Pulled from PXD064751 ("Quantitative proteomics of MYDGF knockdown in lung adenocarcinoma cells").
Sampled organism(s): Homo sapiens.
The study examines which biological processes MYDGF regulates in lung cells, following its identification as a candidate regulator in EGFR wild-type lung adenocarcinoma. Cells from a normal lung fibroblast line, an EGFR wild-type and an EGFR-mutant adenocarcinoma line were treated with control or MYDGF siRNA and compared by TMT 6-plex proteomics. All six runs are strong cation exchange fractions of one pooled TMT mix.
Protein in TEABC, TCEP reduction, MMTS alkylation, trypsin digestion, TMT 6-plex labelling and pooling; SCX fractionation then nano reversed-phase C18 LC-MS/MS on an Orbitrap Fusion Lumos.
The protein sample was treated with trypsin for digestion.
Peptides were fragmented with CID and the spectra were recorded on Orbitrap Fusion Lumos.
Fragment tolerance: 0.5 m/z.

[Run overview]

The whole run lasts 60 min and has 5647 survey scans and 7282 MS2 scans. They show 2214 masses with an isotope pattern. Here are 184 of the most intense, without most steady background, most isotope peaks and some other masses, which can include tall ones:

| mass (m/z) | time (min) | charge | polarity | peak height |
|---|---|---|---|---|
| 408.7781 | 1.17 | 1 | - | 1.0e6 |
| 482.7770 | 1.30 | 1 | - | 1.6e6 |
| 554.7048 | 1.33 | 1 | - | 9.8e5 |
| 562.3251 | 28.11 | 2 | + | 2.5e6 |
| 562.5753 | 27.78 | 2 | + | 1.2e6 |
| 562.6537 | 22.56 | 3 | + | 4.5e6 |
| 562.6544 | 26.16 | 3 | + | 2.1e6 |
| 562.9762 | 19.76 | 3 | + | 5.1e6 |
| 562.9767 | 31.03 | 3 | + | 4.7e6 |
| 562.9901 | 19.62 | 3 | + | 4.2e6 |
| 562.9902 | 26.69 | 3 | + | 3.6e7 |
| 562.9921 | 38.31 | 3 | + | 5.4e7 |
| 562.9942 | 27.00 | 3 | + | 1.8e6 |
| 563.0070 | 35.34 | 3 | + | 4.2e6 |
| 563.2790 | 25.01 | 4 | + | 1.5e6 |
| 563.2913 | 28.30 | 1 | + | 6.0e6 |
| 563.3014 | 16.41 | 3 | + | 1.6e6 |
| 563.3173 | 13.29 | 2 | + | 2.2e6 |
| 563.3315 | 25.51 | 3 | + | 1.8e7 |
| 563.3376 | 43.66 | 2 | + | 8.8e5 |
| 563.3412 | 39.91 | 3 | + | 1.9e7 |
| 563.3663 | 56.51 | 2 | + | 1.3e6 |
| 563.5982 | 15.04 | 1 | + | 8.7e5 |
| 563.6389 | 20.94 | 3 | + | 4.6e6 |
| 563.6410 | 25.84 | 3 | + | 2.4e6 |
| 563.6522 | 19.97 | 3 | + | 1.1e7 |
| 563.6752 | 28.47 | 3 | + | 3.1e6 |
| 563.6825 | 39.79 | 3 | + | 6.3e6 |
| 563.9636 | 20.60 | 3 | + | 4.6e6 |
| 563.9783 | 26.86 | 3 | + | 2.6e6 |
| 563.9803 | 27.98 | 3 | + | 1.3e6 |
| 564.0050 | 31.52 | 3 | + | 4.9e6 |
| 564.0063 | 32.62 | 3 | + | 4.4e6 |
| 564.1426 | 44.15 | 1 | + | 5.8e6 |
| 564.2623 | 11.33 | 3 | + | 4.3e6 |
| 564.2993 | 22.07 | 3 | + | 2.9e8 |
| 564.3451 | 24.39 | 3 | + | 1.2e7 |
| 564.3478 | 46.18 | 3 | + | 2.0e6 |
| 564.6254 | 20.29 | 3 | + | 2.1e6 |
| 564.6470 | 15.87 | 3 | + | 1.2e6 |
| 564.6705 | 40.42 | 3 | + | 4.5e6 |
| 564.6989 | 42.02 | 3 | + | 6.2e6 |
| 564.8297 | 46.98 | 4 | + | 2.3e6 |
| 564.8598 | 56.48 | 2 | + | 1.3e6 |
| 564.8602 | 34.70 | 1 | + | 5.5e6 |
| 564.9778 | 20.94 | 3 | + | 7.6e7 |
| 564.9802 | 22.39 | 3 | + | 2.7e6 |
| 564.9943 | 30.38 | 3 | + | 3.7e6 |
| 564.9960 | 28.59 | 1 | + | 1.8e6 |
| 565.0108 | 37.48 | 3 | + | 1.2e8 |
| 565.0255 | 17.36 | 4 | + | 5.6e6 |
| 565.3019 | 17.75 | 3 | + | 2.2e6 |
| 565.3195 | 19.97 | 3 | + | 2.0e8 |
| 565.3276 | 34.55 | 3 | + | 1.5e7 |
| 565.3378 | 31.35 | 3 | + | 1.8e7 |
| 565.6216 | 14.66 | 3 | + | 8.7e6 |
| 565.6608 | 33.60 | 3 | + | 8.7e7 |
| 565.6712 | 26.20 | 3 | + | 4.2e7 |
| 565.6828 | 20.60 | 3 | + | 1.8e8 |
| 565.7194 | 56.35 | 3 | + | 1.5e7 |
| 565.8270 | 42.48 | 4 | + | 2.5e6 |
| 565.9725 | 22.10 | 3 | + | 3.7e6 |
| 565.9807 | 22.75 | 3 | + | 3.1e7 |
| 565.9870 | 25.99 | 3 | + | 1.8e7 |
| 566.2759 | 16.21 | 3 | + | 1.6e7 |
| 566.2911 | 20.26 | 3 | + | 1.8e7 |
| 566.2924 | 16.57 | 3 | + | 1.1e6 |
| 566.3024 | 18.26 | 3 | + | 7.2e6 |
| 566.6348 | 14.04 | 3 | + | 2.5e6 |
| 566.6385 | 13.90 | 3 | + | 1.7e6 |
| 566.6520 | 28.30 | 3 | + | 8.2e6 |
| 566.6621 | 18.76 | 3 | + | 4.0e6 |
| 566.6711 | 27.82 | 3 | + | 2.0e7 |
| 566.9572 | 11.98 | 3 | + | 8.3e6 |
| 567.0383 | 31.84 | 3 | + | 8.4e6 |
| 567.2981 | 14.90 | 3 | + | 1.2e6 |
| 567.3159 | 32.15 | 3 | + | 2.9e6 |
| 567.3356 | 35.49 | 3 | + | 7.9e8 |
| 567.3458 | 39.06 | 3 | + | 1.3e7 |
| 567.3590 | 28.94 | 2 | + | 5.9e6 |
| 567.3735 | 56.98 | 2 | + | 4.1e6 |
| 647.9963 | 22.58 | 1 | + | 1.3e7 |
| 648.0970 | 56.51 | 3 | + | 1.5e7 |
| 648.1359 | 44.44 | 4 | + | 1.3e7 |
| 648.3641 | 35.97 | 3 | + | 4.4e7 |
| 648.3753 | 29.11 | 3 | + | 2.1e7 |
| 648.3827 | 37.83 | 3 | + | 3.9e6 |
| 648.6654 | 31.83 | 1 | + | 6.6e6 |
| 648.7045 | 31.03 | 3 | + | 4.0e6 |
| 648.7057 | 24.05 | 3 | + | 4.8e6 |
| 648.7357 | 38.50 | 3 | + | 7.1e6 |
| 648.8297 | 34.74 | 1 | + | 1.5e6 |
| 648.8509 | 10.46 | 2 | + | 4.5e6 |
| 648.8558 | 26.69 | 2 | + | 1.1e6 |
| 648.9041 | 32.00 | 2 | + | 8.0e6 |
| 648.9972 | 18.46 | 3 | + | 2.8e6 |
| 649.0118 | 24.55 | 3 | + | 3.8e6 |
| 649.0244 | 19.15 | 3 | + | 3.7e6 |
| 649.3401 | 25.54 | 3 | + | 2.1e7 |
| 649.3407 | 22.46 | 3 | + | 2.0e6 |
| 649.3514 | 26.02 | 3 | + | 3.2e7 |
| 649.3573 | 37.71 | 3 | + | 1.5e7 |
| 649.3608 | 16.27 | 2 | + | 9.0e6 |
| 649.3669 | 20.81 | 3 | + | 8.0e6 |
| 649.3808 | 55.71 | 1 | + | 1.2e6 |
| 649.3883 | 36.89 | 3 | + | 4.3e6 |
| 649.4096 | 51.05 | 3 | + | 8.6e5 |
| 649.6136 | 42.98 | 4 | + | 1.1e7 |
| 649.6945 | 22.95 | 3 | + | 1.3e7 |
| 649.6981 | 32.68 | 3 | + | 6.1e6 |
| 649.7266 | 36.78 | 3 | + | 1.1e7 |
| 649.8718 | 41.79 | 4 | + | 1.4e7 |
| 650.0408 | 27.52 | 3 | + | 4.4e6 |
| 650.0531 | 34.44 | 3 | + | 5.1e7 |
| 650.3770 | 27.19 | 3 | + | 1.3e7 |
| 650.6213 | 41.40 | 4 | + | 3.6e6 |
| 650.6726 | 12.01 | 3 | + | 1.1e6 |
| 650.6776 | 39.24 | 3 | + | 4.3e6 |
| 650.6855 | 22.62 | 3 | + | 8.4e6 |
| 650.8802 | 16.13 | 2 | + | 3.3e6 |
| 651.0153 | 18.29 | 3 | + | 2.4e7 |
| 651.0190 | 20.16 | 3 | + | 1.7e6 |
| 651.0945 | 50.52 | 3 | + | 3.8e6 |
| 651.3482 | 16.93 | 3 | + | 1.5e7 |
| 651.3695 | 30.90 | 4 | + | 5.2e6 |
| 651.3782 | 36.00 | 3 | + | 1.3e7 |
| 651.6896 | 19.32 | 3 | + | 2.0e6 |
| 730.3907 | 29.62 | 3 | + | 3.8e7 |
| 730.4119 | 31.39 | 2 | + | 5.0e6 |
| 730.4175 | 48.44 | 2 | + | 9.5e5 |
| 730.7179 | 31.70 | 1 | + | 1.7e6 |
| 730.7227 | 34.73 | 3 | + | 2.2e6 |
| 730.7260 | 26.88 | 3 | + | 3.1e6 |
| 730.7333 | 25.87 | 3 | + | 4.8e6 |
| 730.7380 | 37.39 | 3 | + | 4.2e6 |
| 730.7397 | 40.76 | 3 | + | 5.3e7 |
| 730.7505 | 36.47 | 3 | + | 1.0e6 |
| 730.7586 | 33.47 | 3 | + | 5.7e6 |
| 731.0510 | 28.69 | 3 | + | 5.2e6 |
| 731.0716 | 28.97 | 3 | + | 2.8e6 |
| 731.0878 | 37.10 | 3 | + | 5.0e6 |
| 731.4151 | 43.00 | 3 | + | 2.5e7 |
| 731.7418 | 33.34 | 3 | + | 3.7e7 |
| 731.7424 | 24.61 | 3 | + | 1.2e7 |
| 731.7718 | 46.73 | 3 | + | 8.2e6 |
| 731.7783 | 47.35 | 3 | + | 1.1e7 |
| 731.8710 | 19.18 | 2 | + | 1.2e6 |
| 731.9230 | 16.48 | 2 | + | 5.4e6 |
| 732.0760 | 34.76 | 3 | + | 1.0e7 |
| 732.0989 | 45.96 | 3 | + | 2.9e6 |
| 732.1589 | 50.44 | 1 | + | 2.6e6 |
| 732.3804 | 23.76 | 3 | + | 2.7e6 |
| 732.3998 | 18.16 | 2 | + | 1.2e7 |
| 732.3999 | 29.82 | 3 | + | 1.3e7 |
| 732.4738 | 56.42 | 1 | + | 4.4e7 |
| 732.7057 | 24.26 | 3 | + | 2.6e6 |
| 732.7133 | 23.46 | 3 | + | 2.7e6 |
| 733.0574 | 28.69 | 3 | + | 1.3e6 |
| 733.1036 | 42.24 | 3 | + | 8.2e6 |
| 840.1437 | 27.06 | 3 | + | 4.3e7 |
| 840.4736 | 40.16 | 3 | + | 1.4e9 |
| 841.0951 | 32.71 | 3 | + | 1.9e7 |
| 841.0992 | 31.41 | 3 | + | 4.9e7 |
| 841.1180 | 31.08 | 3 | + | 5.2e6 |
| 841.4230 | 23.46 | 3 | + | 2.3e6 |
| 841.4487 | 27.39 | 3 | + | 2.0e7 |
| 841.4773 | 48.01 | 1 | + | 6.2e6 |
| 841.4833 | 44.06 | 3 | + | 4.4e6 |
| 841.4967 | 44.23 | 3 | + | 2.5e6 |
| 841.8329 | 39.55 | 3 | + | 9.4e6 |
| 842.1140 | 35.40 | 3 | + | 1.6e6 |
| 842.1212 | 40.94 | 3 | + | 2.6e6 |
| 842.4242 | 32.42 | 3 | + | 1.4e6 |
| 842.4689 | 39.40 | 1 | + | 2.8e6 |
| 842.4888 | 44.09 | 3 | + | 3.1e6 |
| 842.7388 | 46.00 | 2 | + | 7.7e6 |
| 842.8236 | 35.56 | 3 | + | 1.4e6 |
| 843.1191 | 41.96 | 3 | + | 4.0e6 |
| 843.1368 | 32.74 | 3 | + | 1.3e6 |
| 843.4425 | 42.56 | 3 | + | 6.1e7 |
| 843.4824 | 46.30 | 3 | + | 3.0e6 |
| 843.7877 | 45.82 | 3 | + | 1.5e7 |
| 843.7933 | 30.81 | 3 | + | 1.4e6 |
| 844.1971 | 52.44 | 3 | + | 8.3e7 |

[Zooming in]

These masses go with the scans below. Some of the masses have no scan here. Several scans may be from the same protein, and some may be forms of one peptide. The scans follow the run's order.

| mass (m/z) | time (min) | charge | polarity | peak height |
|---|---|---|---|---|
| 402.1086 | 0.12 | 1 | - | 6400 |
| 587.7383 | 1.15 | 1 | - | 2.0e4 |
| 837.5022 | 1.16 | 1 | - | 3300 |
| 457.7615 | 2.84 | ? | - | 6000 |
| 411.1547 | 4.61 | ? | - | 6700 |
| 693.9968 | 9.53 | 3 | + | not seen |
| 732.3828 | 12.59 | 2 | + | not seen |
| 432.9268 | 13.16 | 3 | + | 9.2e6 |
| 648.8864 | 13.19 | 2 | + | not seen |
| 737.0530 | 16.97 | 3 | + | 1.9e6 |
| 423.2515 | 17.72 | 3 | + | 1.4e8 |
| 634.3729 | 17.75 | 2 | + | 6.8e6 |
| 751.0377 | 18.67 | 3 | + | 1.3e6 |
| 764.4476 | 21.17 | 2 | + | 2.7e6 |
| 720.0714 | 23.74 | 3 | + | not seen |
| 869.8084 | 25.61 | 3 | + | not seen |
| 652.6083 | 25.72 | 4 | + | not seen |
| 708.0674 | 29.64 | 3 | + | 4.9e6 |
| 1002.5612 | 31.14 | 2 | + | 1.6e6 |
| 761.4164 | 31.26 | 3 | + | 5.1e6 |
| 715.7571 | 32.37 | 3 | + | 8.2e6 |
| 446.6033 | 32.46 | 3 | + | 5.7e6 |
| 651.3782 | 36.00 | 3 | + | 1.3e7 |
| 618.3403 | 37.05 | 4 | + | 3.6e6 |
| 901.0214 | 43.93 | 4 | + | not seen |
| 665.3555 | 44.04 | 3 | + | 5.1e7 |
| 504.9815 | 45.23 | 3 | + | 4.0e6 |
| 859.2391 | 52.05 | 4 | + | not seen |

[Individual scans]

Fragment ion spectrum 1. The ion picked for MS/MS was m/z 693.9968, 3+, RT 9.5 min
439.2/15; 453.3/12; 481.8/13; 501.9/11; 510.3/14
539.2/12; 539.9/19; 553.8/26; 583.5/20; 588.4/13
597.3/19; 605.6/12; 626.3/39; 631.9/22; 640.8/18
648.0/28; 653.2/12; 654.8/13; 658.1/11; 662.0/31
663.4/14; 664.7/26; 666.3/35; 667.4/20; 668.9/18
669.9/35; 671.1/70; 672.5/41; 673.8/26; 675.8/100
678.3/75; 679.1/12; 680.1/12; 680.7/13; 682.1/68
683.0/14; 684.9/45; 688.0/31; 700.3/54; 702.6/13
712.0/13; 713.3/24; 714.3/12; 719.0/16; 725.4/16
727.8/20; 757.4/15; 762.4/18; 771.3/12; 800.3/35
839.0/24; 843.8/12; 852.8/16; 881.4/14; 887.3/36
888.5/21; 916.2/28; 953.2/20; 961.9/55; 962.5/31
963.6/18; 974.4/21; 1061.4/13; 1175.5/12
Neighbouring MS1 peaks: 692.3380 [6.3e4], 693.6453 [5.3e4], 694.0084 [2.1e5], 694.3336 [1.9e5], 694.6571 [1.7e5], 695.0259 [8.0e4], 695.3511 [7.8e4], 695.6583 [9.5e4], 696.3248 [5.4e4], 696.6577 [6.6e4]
Interpretation: [TMT6plex]-RNQGGYGGSSSSSSYGSGR
Assignment confidence: confident, 99%
Close rivals: none found
Source protein: Heterogeneous nuclear ribonucleoprotein A1 (HNRNPA1, P09651) (or a close relative)
Fragment ions:
453.3: b6++
481.8: b7++
510.3: b8++
539.2: y5+
553.8: b9++
588.4: y13++ or b10-H2O++
597.3: b10++
626.3: y6+
631.9: b11-H2O++
640.8: b11++
669.9: y14++
688.0: p-H2O+++
713.3: y7+
714.3: y7+ iso1
725.4: b5-NH3+
727.8: b13++
762.4: b14-H2O++
771.3: b14++
800.3: y8+
852.8: b15++
881.4: b16++
887.3: y9+
962.5: b7+
963.6: b7+ iso1
974.4: y10+
1061.4: y11+
1175.5: y13+

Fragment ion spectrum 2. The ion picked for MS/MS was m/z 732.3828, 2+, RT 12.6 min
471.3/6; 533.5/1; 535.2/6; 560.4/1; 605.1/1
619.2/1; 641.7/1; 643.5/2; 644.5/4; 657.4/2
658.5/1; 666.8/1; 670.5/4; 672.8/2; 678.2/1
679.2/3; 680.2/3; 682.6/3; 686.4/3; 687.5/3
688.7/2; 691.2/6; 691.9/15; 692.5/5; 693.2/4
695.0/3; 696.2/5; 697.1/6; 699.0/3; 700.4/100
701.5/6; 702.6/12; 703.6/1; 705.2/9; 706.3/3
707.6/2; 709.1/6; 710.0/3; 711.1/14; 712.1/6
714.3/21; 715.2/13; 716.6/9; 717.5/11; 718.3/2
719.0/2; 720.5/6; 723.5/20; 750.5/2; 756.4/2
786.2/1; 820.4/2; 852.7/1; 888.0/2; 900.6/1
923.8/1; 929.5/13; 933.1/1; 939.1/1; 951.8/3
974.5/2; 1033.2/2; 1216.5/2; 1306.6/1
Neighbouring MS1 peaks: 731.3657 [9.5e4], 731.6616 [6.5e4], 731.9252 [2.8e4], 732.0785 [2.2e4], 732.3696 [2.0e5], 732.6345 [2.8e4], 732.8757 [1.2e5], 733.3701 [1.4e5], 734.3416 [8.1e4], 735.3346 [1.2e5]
Interpretation: [TMT6plex]-REEGLDM[Oxidation]VNR
Assignment confidence: probable, 85%
Close rivals: none found
Source protein: Isoform 3 of PABIR family member 2 (PABIR2, Q7Z309-3) (or a close relative)
Fragment ions:
535.2: y4+
644.5: b3+
723.5: p-H2O++
929.5: b6+

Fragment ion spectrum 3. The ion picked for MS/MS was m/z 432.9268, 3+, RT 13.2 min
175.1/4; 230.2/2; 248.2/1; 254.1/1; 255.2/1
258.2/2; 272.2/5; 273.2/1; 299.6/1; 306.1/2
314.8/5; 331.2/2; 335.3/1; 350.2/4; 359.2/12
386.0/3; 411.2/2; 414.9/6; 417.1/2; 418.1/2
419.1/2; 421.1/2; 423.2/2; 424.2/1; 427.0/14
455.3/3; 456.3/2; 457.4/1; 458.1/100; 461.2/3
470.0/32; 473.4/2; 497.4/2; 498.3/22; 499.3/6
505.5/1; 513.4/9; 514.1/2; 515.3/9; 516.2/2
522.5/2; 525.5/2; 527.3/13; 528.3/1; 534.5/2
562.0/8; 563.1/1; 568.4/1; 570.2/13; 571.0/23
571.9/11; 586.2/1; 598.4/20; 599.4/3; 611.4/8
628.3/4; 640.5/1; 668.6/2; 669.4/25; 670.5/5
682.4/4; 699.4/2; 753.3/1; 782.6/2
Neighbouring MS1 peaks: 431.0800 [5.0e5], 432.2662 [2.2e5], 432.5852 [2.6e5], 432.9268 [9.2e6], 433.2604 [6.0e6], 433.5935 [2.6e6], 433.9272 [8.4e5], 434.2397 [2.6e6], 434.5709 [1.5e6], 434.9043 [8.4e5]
Interpretation: [TMT6plex]-EPAAAISRPR
Assignment confidence: confident, 99%
Close rivals: none found
Source protein: Drebrin-like protein (DBNL, Q9UJU6)
Fragment ions:
175.1: y1+
272.2: y2+
314.8: y5++
350.2: y6++
359.2: b1+
411.2: y3-NH3+
427.0: p-H2O+++
470.0: y9++
498.3: y4-NH3+
513.4: b8++
515.3: y4+
516.2: y4+ iso1
527.3: b3+
528.3: b3+ iso1
562.0: b9++
598.4: b4+
599.4: b4+ iso1
611.4: y5-NH3+
628.3: y5+
669.4: b5+
670.5: b5+ iso1
682.4: y6-NH3+
782.6: b6+

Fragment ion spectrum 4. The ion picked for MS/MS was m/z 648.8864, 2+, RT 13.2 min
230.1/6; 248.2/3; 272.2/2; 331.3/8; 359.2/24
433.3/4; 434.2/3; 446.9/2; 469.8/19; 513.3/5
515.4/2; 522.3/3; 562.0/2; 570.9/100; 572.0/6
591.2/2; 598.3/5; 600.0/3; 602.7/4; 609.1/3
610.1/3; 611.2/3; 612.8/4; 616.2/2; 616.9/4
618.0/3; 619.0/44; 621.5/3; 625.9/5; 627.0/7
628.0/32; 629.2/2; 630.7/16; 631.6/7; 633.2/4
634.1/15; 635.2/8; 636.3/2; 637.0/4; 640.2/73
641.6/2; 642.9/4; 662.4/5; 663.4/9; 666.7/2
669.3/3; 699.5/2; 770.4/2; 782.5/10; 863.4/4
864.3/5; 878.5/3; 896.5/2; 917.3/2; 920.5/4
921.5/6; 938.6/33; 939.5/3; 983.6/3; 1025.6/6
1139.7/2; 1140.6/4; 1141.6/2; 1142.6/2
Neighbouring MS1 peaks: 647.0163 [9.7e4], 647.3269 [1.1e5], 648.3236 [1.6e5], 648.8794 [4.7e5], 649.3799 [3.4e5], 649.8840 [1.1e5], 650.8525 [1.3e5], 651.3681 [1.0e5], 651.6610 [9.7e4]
The same neutral mass as scan 3, in a different charge state and at about the same time. Recurring here: that scan's b1+, b4+, b5+, b6+, y2+, y4+ and y9++.
Interpretation: [TMT6plex]-EPAAAISRPR
Assignment confidence: confident, 99%
Close rivals: none found
Source protein: Drebrin-like protein (DBNL, Q9UJU6)
Fragment ions:
272.2: y2+
331.3: a1+
359.2: b1+
469.8: y9++
515.4: y4+
598.3: b4+
640.2: p-H2O++
669.3: b5+
699.5: y6+
782.5: b6+
920.5: y9-H2O+
921.5: y9-NH3+
938.6: y9+
939.5: y9+ iso1
1025.6: b8+

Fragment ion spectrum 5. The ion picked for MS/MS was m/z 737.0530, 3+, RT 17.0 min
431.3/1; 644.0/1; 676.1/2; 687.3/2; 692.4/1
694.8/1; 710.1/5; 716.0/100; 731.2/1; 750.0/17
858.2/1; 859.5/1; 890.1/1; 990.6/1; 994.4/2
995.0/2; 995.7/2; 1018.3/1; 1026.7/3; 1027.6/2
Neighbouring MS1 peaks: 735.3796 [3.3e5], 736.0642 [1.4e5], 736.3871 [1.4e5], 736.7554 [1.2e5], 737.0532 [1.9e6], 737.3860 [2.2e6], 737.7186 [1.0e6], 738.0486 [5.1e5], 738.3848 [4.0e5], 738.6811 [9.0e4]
Interpretation: [TMT6plex]-SAEAAAEATK[TMT6plex]NM[Oxidation]EAGAGR
Assignment confidence: possible, 60%
Close rivals: none found
Source protein: Triokinase/FMN cyclase (TKFC, Q3LXA3), if the peptide is right
Fragment ions: none made

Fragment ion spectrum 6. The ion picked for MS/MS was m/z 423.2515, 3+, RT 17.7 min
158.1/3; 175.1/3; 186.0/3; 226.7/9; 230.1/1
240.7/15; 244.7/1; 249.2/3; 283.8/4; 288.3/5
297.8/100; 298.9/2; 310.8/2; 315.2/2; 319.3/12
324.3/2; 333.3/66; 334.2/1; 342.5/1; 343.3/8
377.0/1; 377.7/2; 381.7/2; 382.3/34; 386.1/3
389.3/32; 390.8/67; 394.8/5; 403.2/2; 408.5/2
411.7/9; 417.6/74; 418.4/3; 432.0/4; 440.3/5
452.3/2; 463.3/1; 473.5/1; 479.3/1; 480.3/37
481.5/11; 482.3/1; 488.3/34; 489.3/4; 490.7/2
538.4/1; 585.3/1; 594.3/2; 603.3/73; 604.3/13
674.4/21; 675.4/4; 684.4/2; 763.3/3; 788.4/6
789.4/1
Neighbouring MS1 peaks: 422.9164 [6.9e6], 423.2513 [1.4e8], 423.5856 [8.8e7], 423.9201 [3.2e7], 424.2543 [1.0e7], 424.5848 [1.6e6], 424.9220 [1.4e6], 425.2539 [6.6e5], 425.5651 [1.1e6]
Interpretation: [TMT6plex]-IHNADVTLR
Assignment confidence: confident, 99%
Close rivals: none found
Source protein: Developmentally-regulated GTP-binding protein 1 (DRG1, Q9Y295)
Fragment ions:
158.1: y1-NH3+
175.1: y1+
240.7: b2++
288.3: y2+
297.8: b3++
333.3: b4++
343.3: b1+
381.7: b5-H2O++
389.3: y3+
390.8: b5++
394.8: y7++
417.6: p-H2O+++
440.3: b6++
480.3: b2+
488.3: y4+
489.3: y4+ iso1
490.7: b7++
594.3: b3+
603.3: y5+
604.3: y5+ iso1
674.4: y6+
675.4: y6+ iso1
788.4: y7+
789.4: y7+ iso1

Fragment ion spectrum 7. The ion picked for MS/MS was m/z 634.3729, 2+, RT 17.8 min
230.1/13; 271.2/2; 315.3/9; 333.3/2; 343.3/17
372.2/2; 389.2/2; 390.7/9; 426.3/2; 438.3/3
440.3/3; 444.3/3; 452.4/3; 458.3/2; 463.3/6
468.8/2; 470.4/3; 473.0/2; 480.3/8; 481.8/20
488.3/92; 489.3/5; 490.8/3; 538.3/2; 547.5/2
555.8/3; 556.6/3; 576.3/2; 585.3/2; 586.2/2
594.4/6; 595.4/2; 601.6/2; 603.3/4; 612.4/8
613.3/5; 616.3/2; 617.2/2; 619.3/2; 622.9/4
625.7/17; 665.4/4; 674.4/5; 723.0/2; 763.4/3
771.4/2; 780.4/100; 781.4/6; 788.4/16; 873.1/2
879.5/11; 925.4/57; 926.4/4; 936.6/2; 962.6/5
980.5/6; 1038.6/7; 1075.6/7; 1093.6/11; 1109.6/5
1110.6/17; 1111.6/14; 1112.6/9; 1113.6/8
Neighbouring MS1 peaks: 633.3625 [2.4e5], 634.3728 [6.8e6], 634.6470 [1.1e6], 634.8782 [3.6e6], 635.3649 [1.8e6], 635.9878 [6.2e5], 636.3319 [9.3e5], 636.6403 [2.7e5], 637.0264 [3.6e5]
The same neutral mass as scan 6, at another charge and at about the same time. Recurring here: scan 6's b2+, b3+, b5++, y3+, y4+, y5+, y6+ and y7+.
Interpretation: [TMT6plex]-IHNADVTLR
Assignment confidence: confident, 99%
Close rivals: none found
Source protein: Developmentally-regulated GTP-binding protein 1 (DRG1, Q9Y295)
Fragment ions:
315.3: a1+
343.3: b1+
389.2: y3+
390.7: b5++
452.4: a2+
470.4: y4-H2O+
480.3: b2+
488.3: y4+
489.3: y4+ iso1
576.3: b3-H2O+
585.3: y5-H2O+
594.4: b3+
595.4: b3+ iso1
603.3: y5+
625.7: p-H2O++
665.4: b4+
674.4: y6+
763.4: b5-NH3+
771.4: y7-NH3+
780.4: b5+
781.4: b5+ iso1
788.4: y7+
879.5: b6+
925.4: y8+
926.4: y8+ iso1
962.6: b7-H2O+
980.5: b7+
1075.6: b8-H2O+
1093.6: b8+

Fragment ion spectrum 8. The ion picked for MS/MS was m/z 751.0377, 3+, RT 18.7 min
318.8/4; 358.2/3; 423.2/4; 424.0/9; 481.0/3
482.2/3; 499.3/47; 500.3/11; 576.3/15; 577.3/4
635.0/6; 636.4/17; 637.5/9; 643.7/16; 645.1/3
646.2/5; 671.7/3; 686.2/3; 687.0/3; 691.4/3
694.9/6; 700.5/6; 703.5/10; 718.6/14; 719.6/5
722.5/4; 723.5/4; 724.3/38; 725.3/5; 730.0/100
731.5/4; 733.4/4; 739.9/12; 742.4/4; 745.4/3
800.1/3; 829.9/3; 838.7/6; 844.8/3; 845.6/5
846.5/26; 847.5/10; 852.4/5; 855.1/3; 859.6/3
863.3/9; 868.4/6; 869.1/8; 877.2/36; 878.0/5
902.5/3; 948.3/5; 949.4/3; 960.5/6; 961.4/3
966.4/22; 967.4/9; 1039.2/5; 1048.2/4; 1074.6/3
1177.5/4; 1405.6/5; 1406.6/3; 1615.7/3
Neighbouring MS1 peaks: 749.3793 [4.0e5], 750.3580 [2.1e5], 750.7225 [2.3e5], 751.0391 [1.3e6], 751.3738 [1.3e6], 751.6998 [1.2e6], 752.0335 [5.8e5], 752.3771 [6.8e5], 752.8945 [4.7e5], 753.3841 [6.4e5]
Interpretation: [TMT6plex]-QW[Dioxidation]M[Oxidation]ENPNNNPIHPNLR
Assignment confidence: probable, 90%
Close rivals: none found
Source protein: Aminopeptidase N (ANPEP, P15144)
Fragment ions:
318.8: y5++
358.2: b1+
424.0: y7++
499.3: y4+
500.3: y4+ iso1
576.3: b2+
577.3: b2+ iso1
636.4: y5+
637.5: y5+ iso1
643.7: y11++
700.5: y12++
703.5: b9++
731.5: y6-H2O+
846.5: y7+
847.5: y7+ iso1
852.4: b4+
877.2: b12++
960.5: y8+
961.4: y8+ iso1
966.4: b5+
967.4: b5+ iso1
1039.2: b15++
1074.6: y9+
1177.5: b7+
1405.6: b9+
1406.6: b9+ iso1
1615.7: b11+

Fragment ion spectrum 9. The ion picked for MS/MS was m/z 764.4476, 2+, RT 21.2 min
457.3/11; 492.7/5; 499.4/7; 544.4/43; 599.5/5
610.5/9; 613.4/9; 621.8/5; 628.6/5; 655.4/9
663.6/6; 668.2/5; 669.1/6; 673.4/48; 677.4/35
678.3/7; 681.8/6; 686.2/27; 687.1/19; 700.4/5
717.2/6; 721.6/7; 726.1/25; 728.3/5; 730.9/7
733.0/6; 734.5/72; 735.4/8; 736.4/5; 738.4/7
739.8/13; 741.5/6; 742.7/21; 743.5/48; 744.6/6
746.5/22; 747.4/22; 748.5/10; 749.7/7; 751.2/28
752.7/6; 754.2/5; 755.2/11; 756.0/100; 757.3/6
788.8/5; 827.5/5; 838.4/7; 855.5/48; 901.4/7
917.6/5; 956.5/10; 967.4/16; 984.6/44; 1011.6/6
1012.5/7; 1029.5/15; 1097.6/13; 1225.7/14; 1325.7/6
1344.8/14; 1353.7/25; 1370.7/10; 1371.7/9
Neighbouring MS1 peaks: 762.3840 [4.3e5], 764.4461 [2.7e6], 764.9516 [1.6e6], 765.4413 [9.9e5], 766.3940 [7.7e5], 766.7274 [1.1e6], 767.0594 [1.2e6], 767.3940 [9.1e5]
Interpretation: [TMT6plex]-LRQVEELQQR
Assignment confidence: confident, 99%
Close rivals: none found
Source protein: Partner of Y14 and mago (PYM1, Q9BRP8)
Fragment ions:
499.4: b2+
544.4: y4+
599.5: a3+
610.5: b3-NH3+
613.4: b8++
655.4: y5-H2O+
673.4: y5+
677.4: b9++
755.2: p-H2O++
827.5: a5+
855.5: b5+
901.4: y7+
956.5: a6+
967.4: b6-NH3+
984.6: b6+
1011.6: y8-H2O+
1012.5: y8-NH3+
1029.5: y8+
1097.6: b7+
1225.7: b8+
1353.7: b9+

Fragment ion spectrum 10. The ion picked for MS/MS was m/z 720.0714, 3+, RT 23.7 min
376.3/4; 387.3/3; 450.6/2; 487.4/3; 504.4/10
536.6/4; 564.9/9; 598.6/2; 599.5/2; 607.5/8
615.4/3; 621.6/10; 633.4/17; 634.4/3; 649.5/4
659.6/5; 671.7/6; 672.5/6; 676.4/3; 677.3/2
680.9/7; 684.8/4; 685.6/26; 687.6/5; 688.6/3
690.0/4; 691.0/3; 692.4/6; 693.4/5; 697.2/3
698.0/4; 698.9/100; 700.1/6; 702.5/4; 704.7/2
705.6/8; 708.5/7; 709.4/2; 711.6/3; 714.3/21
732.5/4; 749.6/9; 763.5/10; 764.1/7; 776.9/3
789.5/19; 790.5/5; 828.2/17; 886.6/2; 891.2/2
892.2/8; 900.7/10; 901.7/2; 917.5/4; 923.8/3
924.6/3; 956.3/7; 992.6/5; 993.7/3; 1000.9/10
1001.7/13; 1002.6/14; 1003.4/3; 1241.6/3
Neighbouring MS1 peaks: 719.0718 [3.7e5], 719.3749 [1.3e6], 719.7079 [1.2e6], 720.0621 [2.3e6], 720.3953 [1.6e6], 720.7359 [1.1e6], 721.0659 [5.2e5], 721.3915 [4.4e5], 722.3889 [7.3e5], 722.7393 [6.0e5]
Interpretation: [TMT6plex]-Q[Deamidated]REELGQGLQGVEQK[TMT6plex]
Assignment confidence: confident, 98%
Close rivals: none found
Source protein: Cytoskeleton-associated protein 4 (CKAP4, Q07065)
Fragment ions:
376.3: y1+
504.4: y2+
564.9: b8++
615.4: y3-H2O+
621.6: b9++
633.4: y3+
634.4: y3+ iso1
685.6: b10++
732.5: y4+
763.5: b12++
789.5: y5+
790.5: y5+ iso1
828.2: b13++
886.6: b5+
900.7: y14++
917.5: y6+
1241.6: b9+

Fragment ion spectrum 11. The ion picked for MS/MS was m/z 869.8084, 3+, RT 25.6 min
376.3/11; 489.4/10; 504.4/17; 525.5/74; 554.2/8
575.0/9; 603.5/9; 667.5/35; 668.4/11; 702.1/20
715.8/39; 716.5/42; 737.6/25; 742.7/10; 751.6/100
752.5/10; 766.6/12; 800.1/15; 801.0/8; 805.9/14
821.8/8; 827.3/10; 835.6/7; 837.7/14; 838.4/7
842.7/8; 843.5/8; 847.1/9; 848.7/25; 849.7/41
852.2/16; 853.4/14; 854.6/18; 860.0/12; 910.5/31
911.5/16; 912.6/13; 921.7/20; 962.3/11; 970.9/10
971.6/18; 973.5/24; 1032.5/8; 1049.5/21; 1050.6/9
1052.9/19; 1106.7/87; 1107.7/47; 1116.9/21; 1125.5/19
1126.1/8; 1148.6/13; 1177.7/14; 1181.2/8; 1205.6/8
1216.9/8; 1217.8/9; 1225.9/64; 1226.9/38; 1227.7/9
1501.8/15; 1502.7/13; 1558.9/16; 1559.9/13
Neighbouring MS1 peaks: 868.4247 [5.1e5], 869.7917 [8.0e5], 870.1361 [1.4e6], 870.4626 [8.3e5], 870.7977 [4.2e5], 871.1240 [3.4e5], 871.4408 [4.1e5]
Interpretation: [TMT6plex]-ESGRFQDVGPQAPVGSVYQK[TMT6plex]
Assignment confidence: confident, 99%
Close rivals: none found
Source protein: Drebrin-like protein (DBNL, Q9UJU6)
Fragment ions:
376.3: y1+
504.4: y2+
525.5: b7++
575.0: b8++
603.5: b9++
667.5: y3+
668.4: y3+ iso1
702.1: y11++
715.8: b11++
751.6: b12++
766.6: y4+
800.1: b13++
835.6: y5-H2O+
837.7: y14++
849.7: b14++
910.5: y6+
911.5: y6+ iso1
921.7: b16++
970.9: b17++
1032.5: b7-NH3+
1049.5: b7+
1050.6: b7+ iso1
1052.9: b18++ or y17++
1106.7: y8+
1107.7: y8+ iso1
1125.5: y19++
1148.6: b8+
1177.7: y9+
1205.6: b9+
1501.8: b12+
1502.7: b12+ iso1
1558.9: y13+
1559.9: y13+ iso1

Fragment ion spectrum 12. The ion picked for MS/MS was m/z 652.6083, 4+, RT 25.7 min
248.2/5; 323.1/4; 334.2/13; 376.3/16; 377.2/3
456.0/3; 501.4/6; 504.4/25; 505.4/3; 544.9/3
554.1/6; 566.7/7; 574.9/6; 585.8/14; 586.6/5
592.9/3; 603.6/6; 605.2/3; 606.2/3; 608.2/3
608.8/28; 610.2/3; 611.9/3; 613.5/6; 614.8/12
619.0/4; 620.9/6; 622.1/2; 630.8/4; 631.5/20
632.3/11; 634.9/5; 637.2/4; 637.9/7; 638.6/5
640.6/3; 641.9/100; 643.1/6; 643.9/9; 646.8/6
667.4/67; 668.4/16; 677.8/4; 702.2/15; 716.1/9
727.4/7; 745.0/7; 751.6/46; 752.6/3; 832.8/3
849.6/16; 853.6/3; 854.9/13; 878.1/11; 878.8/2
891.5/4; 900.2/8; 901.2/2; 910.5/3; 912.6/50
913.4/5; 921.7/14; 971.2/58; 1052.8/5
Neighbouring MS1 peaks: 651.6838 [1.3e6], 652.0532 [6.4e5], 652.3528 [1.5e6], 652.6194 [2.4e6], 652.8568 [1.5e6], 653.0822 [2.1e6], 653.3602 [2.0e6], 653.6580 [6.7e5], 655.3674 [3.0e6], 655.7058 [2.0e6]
The same neutral mass as scan 11, in a different charge state and at about the same time. Recurring here: scan 11's b14++, b16++, b17++, y1+, y2+, y3+, y6+ and y11++.
Interpretation: [TMT6plex]-ESGRFQDVGPQAPVGSVYQK[TMT6plex]
Assignment confidence: confident, 99%
Close rivals: none found
Source protein: Drebrin-like protein (DBNL, Q9UJU6)
Fragment ions:
334.2: y3++
376.3: y1+
377.2: y1+ iso1
504.4: y2+
631.5: a4+
667.4: y3+
668.4: y3+ iso1
702.2: y11++
716.1: b11++
751.6: b12++
849.6: b14++
853.6: y5+
878.1: b15++
910.5: y6+
912.6: b16-H2O++
921.7: b16++
971.2: b17++

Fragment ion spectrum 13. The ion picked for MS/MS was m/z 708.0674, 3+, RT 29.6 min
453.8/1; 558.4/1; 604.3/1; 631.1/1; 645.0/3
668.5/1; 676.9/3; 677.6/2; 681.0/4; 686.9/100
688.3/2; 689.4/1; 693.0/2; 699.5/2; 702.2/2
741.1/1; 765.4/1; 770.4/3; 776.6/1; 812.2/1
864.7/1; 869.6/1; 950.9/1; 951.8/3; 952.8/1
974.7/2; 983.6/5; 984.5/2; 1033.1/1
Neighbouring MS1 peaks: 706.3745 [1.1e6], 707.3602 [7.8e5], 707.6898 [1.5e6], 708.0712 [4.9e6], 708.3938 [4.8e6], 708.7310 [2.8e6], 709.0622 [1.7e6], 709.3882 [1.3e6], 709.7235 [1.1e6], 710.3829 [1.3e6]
Interpretation: [TMT6plex]-TGVAPDVFAENM[Oxidation]K[TMT6plex]LR
Assignment confidence: probable, 90%
Close rivals: none found
Source protein: Hydroxymethylglutaryl-CoA synthase, cytoplasmic (HMGCS1, Q01581)
Fragment ions:
676.9: y9++
770.4: b6+
974.7: b14++

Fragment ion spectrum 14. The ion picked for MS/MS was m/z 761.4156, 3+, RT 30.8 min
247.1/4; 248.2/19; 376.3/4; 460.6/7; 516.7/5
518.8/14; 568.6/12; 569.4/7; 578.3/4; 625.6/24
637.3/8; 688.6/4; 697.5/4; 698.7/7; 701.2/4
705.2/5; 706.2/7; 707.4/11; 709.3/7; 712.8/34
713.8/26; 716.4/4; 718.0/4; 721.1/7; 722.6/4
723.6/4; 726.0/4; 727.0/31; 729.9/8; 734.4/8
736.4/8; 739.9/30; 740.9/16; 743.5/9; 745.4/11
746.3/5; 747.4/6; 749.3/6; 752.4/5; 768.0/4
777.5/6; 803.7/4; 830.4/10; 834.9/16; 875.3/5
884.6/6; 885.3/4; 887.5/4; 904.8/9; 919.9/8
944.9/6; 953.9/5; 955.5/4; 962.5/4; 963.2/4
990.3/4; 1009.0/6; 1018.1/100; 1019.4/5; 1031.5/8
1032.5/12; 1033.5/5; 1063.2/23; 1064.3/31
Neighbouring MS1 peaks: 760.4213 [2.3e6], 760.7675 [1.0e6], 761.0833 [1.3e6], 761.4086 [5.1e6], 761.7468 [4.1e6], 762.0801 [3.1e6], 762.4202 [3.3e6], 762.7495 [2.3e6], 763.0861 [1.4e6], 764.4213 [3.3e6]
Interpretation: none found

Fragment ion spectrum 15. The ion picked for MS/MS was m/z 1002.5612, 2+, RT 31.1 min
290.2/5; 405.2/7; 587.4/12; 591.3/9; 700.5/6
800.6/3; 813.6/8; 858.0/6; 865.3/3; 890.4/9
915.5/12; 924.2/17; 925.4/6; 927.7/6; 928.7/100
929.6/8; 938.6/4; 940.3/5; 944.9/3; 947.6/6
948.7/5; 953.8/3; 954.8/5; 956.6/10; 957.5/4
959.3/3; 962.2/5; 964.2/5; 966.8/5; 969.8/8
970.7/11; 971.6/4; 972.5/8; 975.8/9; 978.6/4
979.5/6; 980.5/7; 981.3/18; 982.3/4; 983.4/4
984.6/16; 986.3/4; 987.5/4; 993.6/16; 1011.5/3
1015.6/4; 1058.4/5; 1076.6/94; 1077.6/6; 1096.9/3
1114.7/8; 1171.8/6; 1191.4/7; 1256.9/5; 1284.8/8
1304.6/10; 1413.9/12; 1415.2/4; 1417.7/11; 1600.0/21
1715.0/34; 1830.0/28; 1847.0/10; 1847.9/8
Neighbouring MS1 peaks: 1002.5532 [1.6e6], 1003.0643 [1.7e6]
Interpretation: [TMT6plex]-K[TMT6plex]ILDSVGIEADDDR
Assignment confidence: confident, 99%
Close rivals: none found
Source protein: Large ribosomal subunit protein P2 (RPLP2, P05387)
Fragment ions:
290.2: y2+
405.2: y3+
587.4: b1+
591.3: y5+
700.5: b2+
800.6: b11++
813.6: b3+
858.0: b12++
890.4: y8+
915.5: b13++
928.7: b4+
929.6: b4+ iso1
972.5: y9-NH3+
993.6: p-H2O++
1015.6: b5+
1058.4: y10-H2O+
1076.6: y10+
1077.6: y10+ iso1
1114.7: b6+
1171.8: b7+
1191.4: y11+
1256.9: a8+
1284.8: b8+
1304.6: y12+
1413.9: b9+
1417.7: y13+
1600.0: b11+
1715.0: b12+
1830.0: b13+

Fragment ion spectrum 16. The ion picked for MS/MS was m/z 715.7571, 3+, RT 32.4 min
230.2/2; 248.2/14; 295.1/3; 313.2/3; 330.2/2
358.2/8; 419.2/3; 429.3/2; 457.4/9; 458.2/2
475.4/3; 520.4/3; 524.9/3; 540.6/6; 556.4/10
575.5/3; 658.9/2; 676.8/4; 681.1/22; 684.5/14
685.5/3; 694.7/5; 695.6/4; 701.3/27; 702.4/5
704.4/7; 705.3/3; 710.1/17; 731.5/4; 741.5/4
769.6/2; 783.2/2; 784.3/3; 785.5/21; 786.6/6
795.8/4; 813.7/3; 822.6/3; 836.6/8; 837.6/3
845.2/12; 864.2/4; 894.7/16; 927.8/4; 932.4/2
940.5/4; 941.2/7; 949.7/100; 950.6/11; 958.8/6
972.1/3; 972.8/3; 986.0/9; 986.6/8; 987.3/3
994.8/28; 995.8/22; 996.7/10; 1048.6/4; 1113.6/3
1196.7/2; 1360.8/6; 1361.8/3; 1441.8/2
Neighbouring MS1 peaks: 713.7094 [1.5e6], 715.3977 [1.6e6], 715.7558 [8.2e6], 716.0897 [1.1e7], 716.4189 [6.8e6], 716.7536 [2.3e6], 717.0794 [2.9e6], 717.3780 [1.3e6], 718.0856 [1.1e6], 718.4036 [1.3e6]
Interpretation: [TMT6plex]-GPDGK[TMT6plex]AIVEFLSNLAR
Assignment confidence: possible, 50%
Close rivals: none found
Source protein: Chromatin assembly factor 1 subunit B (CHAF1B, Q13112), if the peptide is right
Fragment ions:
457.4: b5++
475.4: y8++
556.4: b4+
710.1: p-H2O+++
949.7: y8+
986.0: b15++
1048.6: y9+
1196.7: b8+

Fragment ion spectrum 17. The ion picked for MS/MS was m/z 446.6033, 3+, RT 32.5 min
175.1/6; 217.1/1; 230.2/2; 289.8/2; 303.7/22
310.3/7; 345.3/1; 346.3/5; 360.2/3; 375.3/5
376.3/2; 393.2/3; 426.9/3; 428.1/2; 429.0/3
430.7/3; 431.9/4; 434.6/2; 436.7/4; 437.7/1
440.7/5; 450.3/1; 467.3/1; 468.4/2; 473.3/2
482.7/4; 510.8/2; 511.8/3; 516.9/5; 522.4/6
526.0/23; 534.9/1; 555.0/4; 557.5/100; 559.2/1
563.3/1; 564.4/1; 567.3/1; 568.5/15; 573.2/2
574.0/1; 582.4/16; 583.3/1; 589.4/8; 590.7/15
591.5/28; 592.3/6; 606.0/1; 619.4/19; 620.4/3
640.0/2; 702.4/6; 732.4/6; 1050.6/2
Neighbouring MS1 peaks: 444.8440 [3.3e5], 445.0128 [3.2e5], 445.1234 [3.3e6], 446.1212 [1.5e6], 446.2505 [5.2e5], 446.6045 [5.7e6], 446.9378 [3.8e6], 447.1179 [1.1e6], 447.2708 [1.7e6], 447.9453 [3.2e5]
Interpretation: [TMT6plex]-YGRLPFSIR
Assignment confidence: confident, 99%
Close rivals: none found
Source protein: Cytoplasmic aconitate hydratase (ACO1, P21399)
Fragment ions:
175.1: y1+
303.7: b3++
310.3: y5++
360.2: b4++
375.3: y3+
376.3: y3+ iso1
393.2: b1+
440.7: p-H2O+++
516.9: b7-H2O++
522.4: y4+
526.0: b7++
582.4: b8++
589.4: b3-NH3+
619.4: y5+
620.4: y5+ iso1
702.4: b4-NH3+
732.4: y6+
1050.6: b7+

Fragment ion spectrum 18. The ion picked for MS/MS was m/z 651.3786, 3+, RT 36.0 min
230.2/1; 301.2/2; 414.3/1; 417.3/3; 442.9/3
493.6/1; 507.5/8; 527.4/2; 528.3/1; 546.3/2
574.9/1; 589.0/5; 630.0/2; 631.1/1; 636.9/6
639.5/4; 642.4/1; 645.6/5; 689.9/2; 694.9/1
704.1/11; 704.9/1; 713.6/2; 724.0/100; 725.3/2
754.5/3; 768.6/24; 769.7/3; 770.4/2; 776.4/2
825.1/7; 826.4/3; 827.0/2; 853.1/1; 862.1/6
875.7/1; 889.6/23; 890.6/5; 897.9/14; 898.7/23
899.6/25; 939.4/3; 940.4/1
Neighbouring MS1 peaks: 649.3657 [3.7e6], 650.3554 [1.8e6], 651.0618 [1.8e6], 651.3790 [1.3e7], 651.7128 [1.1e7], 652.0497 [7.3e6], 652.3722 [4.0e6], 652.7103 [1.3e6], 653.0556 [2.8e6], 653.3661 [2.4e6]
Interpretation: [TMT6plex]-ALIK[TMT6plex]EYTEEIER
Assignment confidence: confident, 99%
Close rivals: none found
Source protein: Kinesin-like protein KIF11 (KIF11, P52732)
Fragment ions:
417.3: y3+
442.9: b4++
507.5: b5++
546.3: y4+
589.0: b6++
639.5: b7++
645.6: p-H2O+++
704.1: b8++
713.6: y9++
768.6: b9++
776.4: y6+
825.1: b10++
889.6: b11++
939.4: y7+
940.4: y7+ iso1

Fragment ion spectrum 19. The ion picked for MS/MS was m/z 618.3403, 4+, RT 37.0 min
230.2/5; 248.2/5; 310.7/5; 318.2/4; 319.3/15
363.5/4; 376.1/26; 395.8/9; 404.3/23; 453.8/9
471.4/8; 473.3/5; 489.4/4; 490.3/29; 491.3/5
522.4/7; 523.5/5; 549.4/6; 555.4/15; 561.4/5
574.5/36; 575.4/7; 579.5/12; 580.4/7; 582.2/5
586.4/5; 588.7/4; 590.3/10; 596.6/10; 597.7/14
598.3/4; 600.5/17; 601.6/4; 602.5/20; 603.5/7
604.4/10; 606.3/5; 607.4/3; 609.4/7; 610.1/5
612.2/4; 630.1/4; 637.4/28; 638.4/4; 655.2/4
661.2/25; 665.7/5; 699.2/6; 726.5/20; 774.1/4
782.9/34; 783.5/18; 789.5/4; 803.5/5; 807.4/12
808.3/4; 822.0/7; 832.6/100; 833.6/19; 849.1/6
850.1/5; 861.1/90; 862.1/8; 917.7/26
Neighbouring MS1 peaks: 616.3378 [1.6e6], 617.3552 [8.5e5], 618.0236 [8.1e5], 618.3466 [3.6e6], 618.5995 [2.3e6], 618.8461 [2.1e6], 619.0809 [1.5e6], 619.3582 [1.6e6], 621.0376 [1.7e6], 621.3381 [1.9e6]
Interpretation: [TMT6plex]-FRSETITEEELVGLM[Oxidation]NK[TMT6plex]
Assignment confidence: confident, 99%
Close rivals: none found
Source protein: Carbonyl reductase [NADPH] 1 (CBR1, P16152)
Fragment ions:
319.3: y3++
376.1: y1+
404.3: y5++
453.8: y6++
490.3: y2+
491.3: y2+ iso1
574.5: y8++ or b13+++
597.7: b8++
637.4: y3+
638.4: y3+ iso1
726.5: b10++
782.9: b11++
807.4: y5+
808.3: y5+ iso1
832.6: b12++
861.1: b13++
917.7: b14++

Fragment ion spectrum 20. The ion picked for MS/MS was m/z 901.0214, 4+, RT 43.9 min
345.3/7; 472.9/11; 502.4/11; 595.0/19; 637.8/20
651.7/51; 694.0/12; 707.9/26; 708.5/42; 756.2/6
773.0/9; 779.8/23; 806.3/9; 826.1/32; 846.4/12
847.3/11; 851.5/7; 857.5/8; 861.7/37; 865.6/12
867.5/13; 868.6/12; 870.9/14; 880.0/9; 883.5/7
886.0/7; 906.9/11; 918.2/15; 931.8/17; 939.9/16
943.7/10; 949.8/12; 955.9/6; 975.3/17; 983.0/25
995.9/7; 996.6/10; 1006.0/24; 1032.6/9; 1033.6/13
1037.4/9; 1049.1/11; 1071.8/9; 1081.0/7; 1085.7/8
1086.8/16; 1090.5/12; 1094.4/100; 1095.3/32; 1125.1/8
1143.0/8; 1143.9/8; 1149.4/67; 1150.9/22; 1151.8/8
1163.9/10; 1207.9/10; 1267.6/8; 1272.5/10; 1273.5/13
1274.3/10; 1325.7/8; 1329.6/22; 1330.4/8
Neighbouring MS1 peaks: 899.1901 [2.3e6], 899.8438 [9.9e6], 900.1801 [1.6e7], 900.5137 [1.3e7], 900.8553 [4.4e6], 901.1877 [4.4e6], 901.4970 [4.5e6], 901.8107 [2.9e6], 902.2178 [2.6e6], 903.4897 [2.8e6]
Interpretation: [TMT6plex]-DLEK[TMT6plex]PFLLPVEAVYSVPGRGTVVTGTLER
Assignment confidence: confident, 99%
Close rivals: none found
Source protein: Elongation factor Tu, mitochondrial (TUFM, P49411)
Fragment ions:
345.3: b1+
472.9: b4++
595.0: b6++ or y11++
651.7: b7++
707.9: b8++
806.3: b10++
846.4: y16++
857.5: y8-NH3+ or b19+++
931.8: y18++
955.9: b13++
975.3: y9+
995.9: y19++
1032.6: y10+
1037.4: b14++
1071.8: b15-H2O++
1094.4: y21++
1150.9: y22++
1325.7: y13-NH3+
1329.6: y25++

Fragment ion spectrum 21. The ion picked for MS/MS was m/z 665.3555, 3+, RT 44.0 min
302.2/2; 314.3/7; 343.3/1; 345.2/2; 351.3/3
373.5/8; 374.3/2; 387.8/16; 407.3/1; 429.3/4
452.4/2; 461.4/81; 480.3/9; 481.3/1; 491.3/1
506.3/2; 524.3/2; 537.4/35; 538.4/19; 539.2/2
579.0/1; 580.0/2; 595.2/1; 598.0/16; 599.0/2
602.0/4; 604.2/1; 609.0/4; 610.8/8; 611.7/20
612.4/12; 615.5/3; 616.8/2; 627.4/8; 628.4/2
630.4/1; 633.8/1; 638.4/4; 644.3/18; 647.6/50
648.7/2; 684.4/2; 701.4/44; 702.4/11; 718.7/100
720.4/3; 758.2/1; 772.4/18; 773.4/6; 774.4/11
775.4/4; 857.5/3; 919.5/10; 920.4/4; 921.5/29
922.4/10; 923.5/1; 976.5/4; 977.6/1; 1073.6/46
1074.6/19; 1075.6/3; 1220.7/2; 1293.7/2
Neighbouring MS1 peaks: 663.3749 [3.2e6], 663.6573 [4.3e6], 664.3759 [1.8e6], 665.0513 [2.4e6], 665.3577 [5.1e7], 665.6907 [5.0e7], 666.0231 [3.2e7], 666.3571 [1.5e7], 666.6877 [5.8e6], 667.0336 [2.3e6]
Interpretation: [TMT6plex]-LHFFM[Oxidation]PGFAPLTARGS
Assignment confidence: probable, 90%
Close rivals: none found
Source protein: Tubulin beta-3 chain (TUBB3, Q13509)
Fragment ions:
302.2: y3-NH3+
314.3: b3++
343.3: b1+
351.3: y7++
387.8: b4++
461.4: b5++
480.3: b2+
481.3: b2+ iso1
537.4: y11++
602.0: y12-H2O++
610.8: y12++
611.7: b8++
627.4: b3+
628.4: b3+ iso1
638.4: b9-H2O++
647.6: b9++
701.4: y7+
702.4: y7+ iso1
772.4: y8+
773.4: y8+ iso1
774.4: b4+
775.4: b4+ iso1
919.5: y9+
920.4: y9+ iso1
921.5: b5+
922.4: b5+ iso1
976.5: y10+
977.6: y10+ iso1
1073.6: y11+
1074.6: y11+ iso1
1293.7: b9+

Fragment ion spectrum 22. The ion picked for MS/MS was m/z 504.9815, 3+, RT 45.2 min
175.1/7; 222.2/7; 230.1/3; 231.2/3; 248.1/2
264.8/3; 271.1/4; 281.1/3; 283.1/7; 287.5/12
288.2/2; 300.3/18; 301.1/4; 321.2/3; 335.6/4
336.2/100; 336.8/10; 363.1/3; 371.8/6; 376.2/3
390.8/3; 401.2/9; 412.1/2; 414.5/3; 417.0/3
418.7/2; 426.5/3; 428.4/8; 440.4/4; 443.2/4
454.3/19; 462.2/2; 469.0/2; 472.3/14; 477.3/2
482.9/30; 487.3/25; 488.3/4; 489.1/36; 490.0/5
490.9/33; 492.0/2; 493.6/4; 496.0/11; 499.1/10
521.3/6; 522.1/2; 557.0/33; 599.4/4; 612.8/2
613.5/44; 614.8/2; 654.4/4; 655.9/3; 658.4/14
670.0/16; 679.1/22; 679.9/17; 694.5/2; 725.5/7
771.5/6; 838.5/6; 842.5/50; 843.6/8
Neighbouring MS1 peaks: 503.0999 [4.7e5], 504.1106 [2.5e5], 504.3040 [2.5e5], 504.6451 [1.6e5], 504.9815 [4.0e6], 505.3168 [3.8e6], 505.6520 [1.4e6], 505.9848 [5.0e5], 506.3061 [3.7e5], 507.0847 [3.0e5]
Interpretation: [TMT6plex]-GRLDALWALLR
Assignment confidence: confident, 99%
Close rivals: none found
Source protein: Anthrax toxin receptor 2 (ANTXR2, P58335)
Fragment ions:
175.1: y1+
271.1: y2-NH3+
288.2: y2+
336.2: b4++
371.8: b5++
401.2: y3+
428.4: b6++
454.3: y4-H2O+
472.3: y4+
499.1: p-H2O+++
521.3: b7++
557.0: b8++
613.5: b9++
654.4: b4-NH3+
658.4: y5+
670.0: b10++
771.5: y6+
842.5: y7+
843.6: y7+ iso1

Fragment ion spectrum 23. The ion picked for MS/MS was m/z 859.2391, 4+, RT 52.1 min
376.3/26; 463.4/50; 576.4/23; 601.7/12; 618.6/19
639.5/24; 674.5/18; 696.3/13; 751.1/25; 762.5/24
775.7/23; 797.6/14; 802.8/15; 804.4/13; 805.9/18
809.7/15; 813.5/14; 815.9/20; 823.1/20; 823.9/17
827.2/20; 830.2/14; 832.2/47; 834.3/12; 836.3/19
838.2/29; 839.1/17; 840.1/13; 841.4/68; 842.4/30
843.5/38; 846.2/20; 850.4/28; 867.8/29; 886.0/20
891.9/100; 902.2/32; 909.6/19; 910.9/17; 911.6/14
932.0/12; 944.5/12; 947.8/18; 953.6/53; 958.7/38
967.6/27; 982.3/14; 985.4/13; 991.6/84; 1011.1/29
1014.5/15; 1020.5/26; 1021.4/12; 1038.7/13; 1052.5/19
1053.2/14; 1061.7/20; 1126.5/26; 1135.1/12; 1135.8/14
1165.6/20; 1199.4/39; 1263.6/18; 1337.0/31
Interpretation: [TMT6plex]-K[TMT6plex]YSVWIGGSILASLSTFQQM[Oxidation]WISK[TMT6plex]
Assignment confidence: confident, 99%
Close rivals: none found
Source protein: Actin, cytoplasmic 2 (ACTG1, P63261) (or a close relative)
Fragment ions:
376.3: y1+
463.4: y2+
576.4: y3+
618.6: b6++
751.1: y10++
762.5: y4+
775.7: b10++
832.2: b11++
867.8: b12++
902.2: b13-H2O++
909.6: y5+
958.7: b14-H2O++
967.6: b14++
1011.1: b15++
1020.5: y6-NH3+
1021.4: y6-NH3+ iso1
1061.7: b16++
1135.1: b17++
1165.6: y7+
1199.4: b18++
1263.6: b19++
1337.0: b20++

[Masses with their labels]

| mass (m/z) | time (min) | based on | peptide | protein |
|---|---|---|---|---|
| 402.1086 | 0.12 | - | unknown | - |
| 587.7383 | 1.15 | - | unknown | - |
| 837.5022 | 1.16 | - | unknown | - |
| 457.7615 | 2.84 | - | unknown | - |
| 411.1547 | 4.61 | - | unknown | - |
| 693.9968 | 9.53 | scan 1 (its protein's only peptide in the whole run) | [TMT6plex]-RNQGGYGGSSSSSSYGSGR | HNRNPA1 (or a close relative) (rests on one peptide) |
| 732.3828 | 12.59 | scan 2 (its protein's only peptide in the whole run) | [TMT6plex]-REEGLDM[Oxidation]VNR | PABIR2 (or a close relative) (rests on one peptide) |
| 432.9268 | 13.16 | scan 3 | [TMT6plex]-EPAAAISRPR | DBNL |
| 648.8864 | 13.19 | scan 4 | [TMT6plex]-EPAAAISRPR | DBNL |
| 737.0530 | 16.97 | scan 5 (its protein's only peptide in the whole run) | [TMT6plex]-SAEAAAEATK[TMT6plex]NM[Oxidation]EAGAGR (uncertain) | TKFC, if the peptide is right (rests on one peptide) |
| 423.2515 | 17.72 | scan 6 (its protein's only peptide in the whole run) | [TMT6plex]-IHNADVTLR | DRG1 (rests on one peptide) |
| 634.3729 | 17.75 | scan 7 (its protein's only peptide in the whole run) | [TMT6plex]-IHNADVTLR | DRG1 (rests on one peptide) |
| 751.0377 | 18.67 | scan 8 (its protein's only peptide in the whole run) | [TMT6plex]-QW[Dioxidation]M[Oxidation]ENPNNNPIHPNLR | ANPEP (rests on one peptide) |
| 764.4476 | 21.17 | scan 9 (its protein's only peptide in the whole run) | [TMT6plex]-LRQVEELQQR | PYM1 (rests on one peptide) |
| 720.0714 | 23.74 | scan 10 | [TMT6plex]-Q[Deamidated]REELGQGLQGVEQK[TMT6plex] | CKAP4 |
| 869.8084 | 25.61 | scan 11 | [TMT6plex]-ESGRFQDVGPQAPVGSVYQK[TMT6plex] | DBNL |
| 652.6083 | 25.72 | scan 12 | [TMT6plex]-ESGRFQDVGPQAPVGSVYQK[TMT6plex] | DBNL |
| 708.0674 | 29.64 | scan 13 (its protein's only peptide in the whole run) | [TMT6plex]-TGVAPDVFAENM[Oxidation]K[TMT6plex]LR | HMGCS1 (rests on one peptide) |
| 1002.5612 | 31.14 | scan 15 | [TMT6plex]-K[TMT6plex]ILDSVGIEADDDR | RPLP2 |
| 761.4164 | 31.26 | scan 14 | unknown | - |
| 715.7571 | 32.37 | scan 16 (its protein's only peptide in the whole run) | [TMT6plex]-GPDGK[TMT6plex]AIVEFLSNLAR (only a guess) | CHAF1B, if the peptide is right (rests on one peptide) |
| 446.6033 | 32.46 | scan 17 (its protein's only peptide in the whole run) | [TMT6plex]-YGRLPFSIR | ACO1 (rests on one peptide) |
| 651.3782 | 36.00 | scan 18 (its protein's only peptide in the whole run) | [TMT6plex]-ALIK[TMT6plex]EYTEEIER | KIF11 (rests on one peptide) |
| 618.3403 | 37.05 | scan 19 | [TMT6plex]-FRSETITEEELVGLM[Oxidation]NK[TMT6plex] | CBR1 |
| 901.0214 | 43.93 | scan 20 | [TMT6plex]-DLEK[TMT6plex]PFLLPVEAVYSVPGRGTVVTGTLER | TUFM |
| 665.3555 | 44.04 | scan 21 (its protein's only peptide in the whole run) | [TMT6plex]-LHFFM[Oxidation]PGFAPLTARGS | TUBB3 (rests on one peptide) |
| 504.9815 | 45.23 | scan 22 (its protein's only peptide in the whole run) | [TMT6plex]-GRLDALWALLR | ANTXR2 (rests on one peptide) |
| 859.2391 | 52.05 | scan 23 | [TMT6plex]-K[TMT6plex]YSVWIGGSILASLSTFQQM[Oxidation]WISK[TMT6plex] | ACTG1 (or a close relative) |

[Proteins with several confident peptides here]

- Scans 3, 4, 11 and 12: 2 peptides of Drebrin-like protein (DBNL, Q9UJU6). These scans cover residues 145-164 and 300-309 of its 430 residues.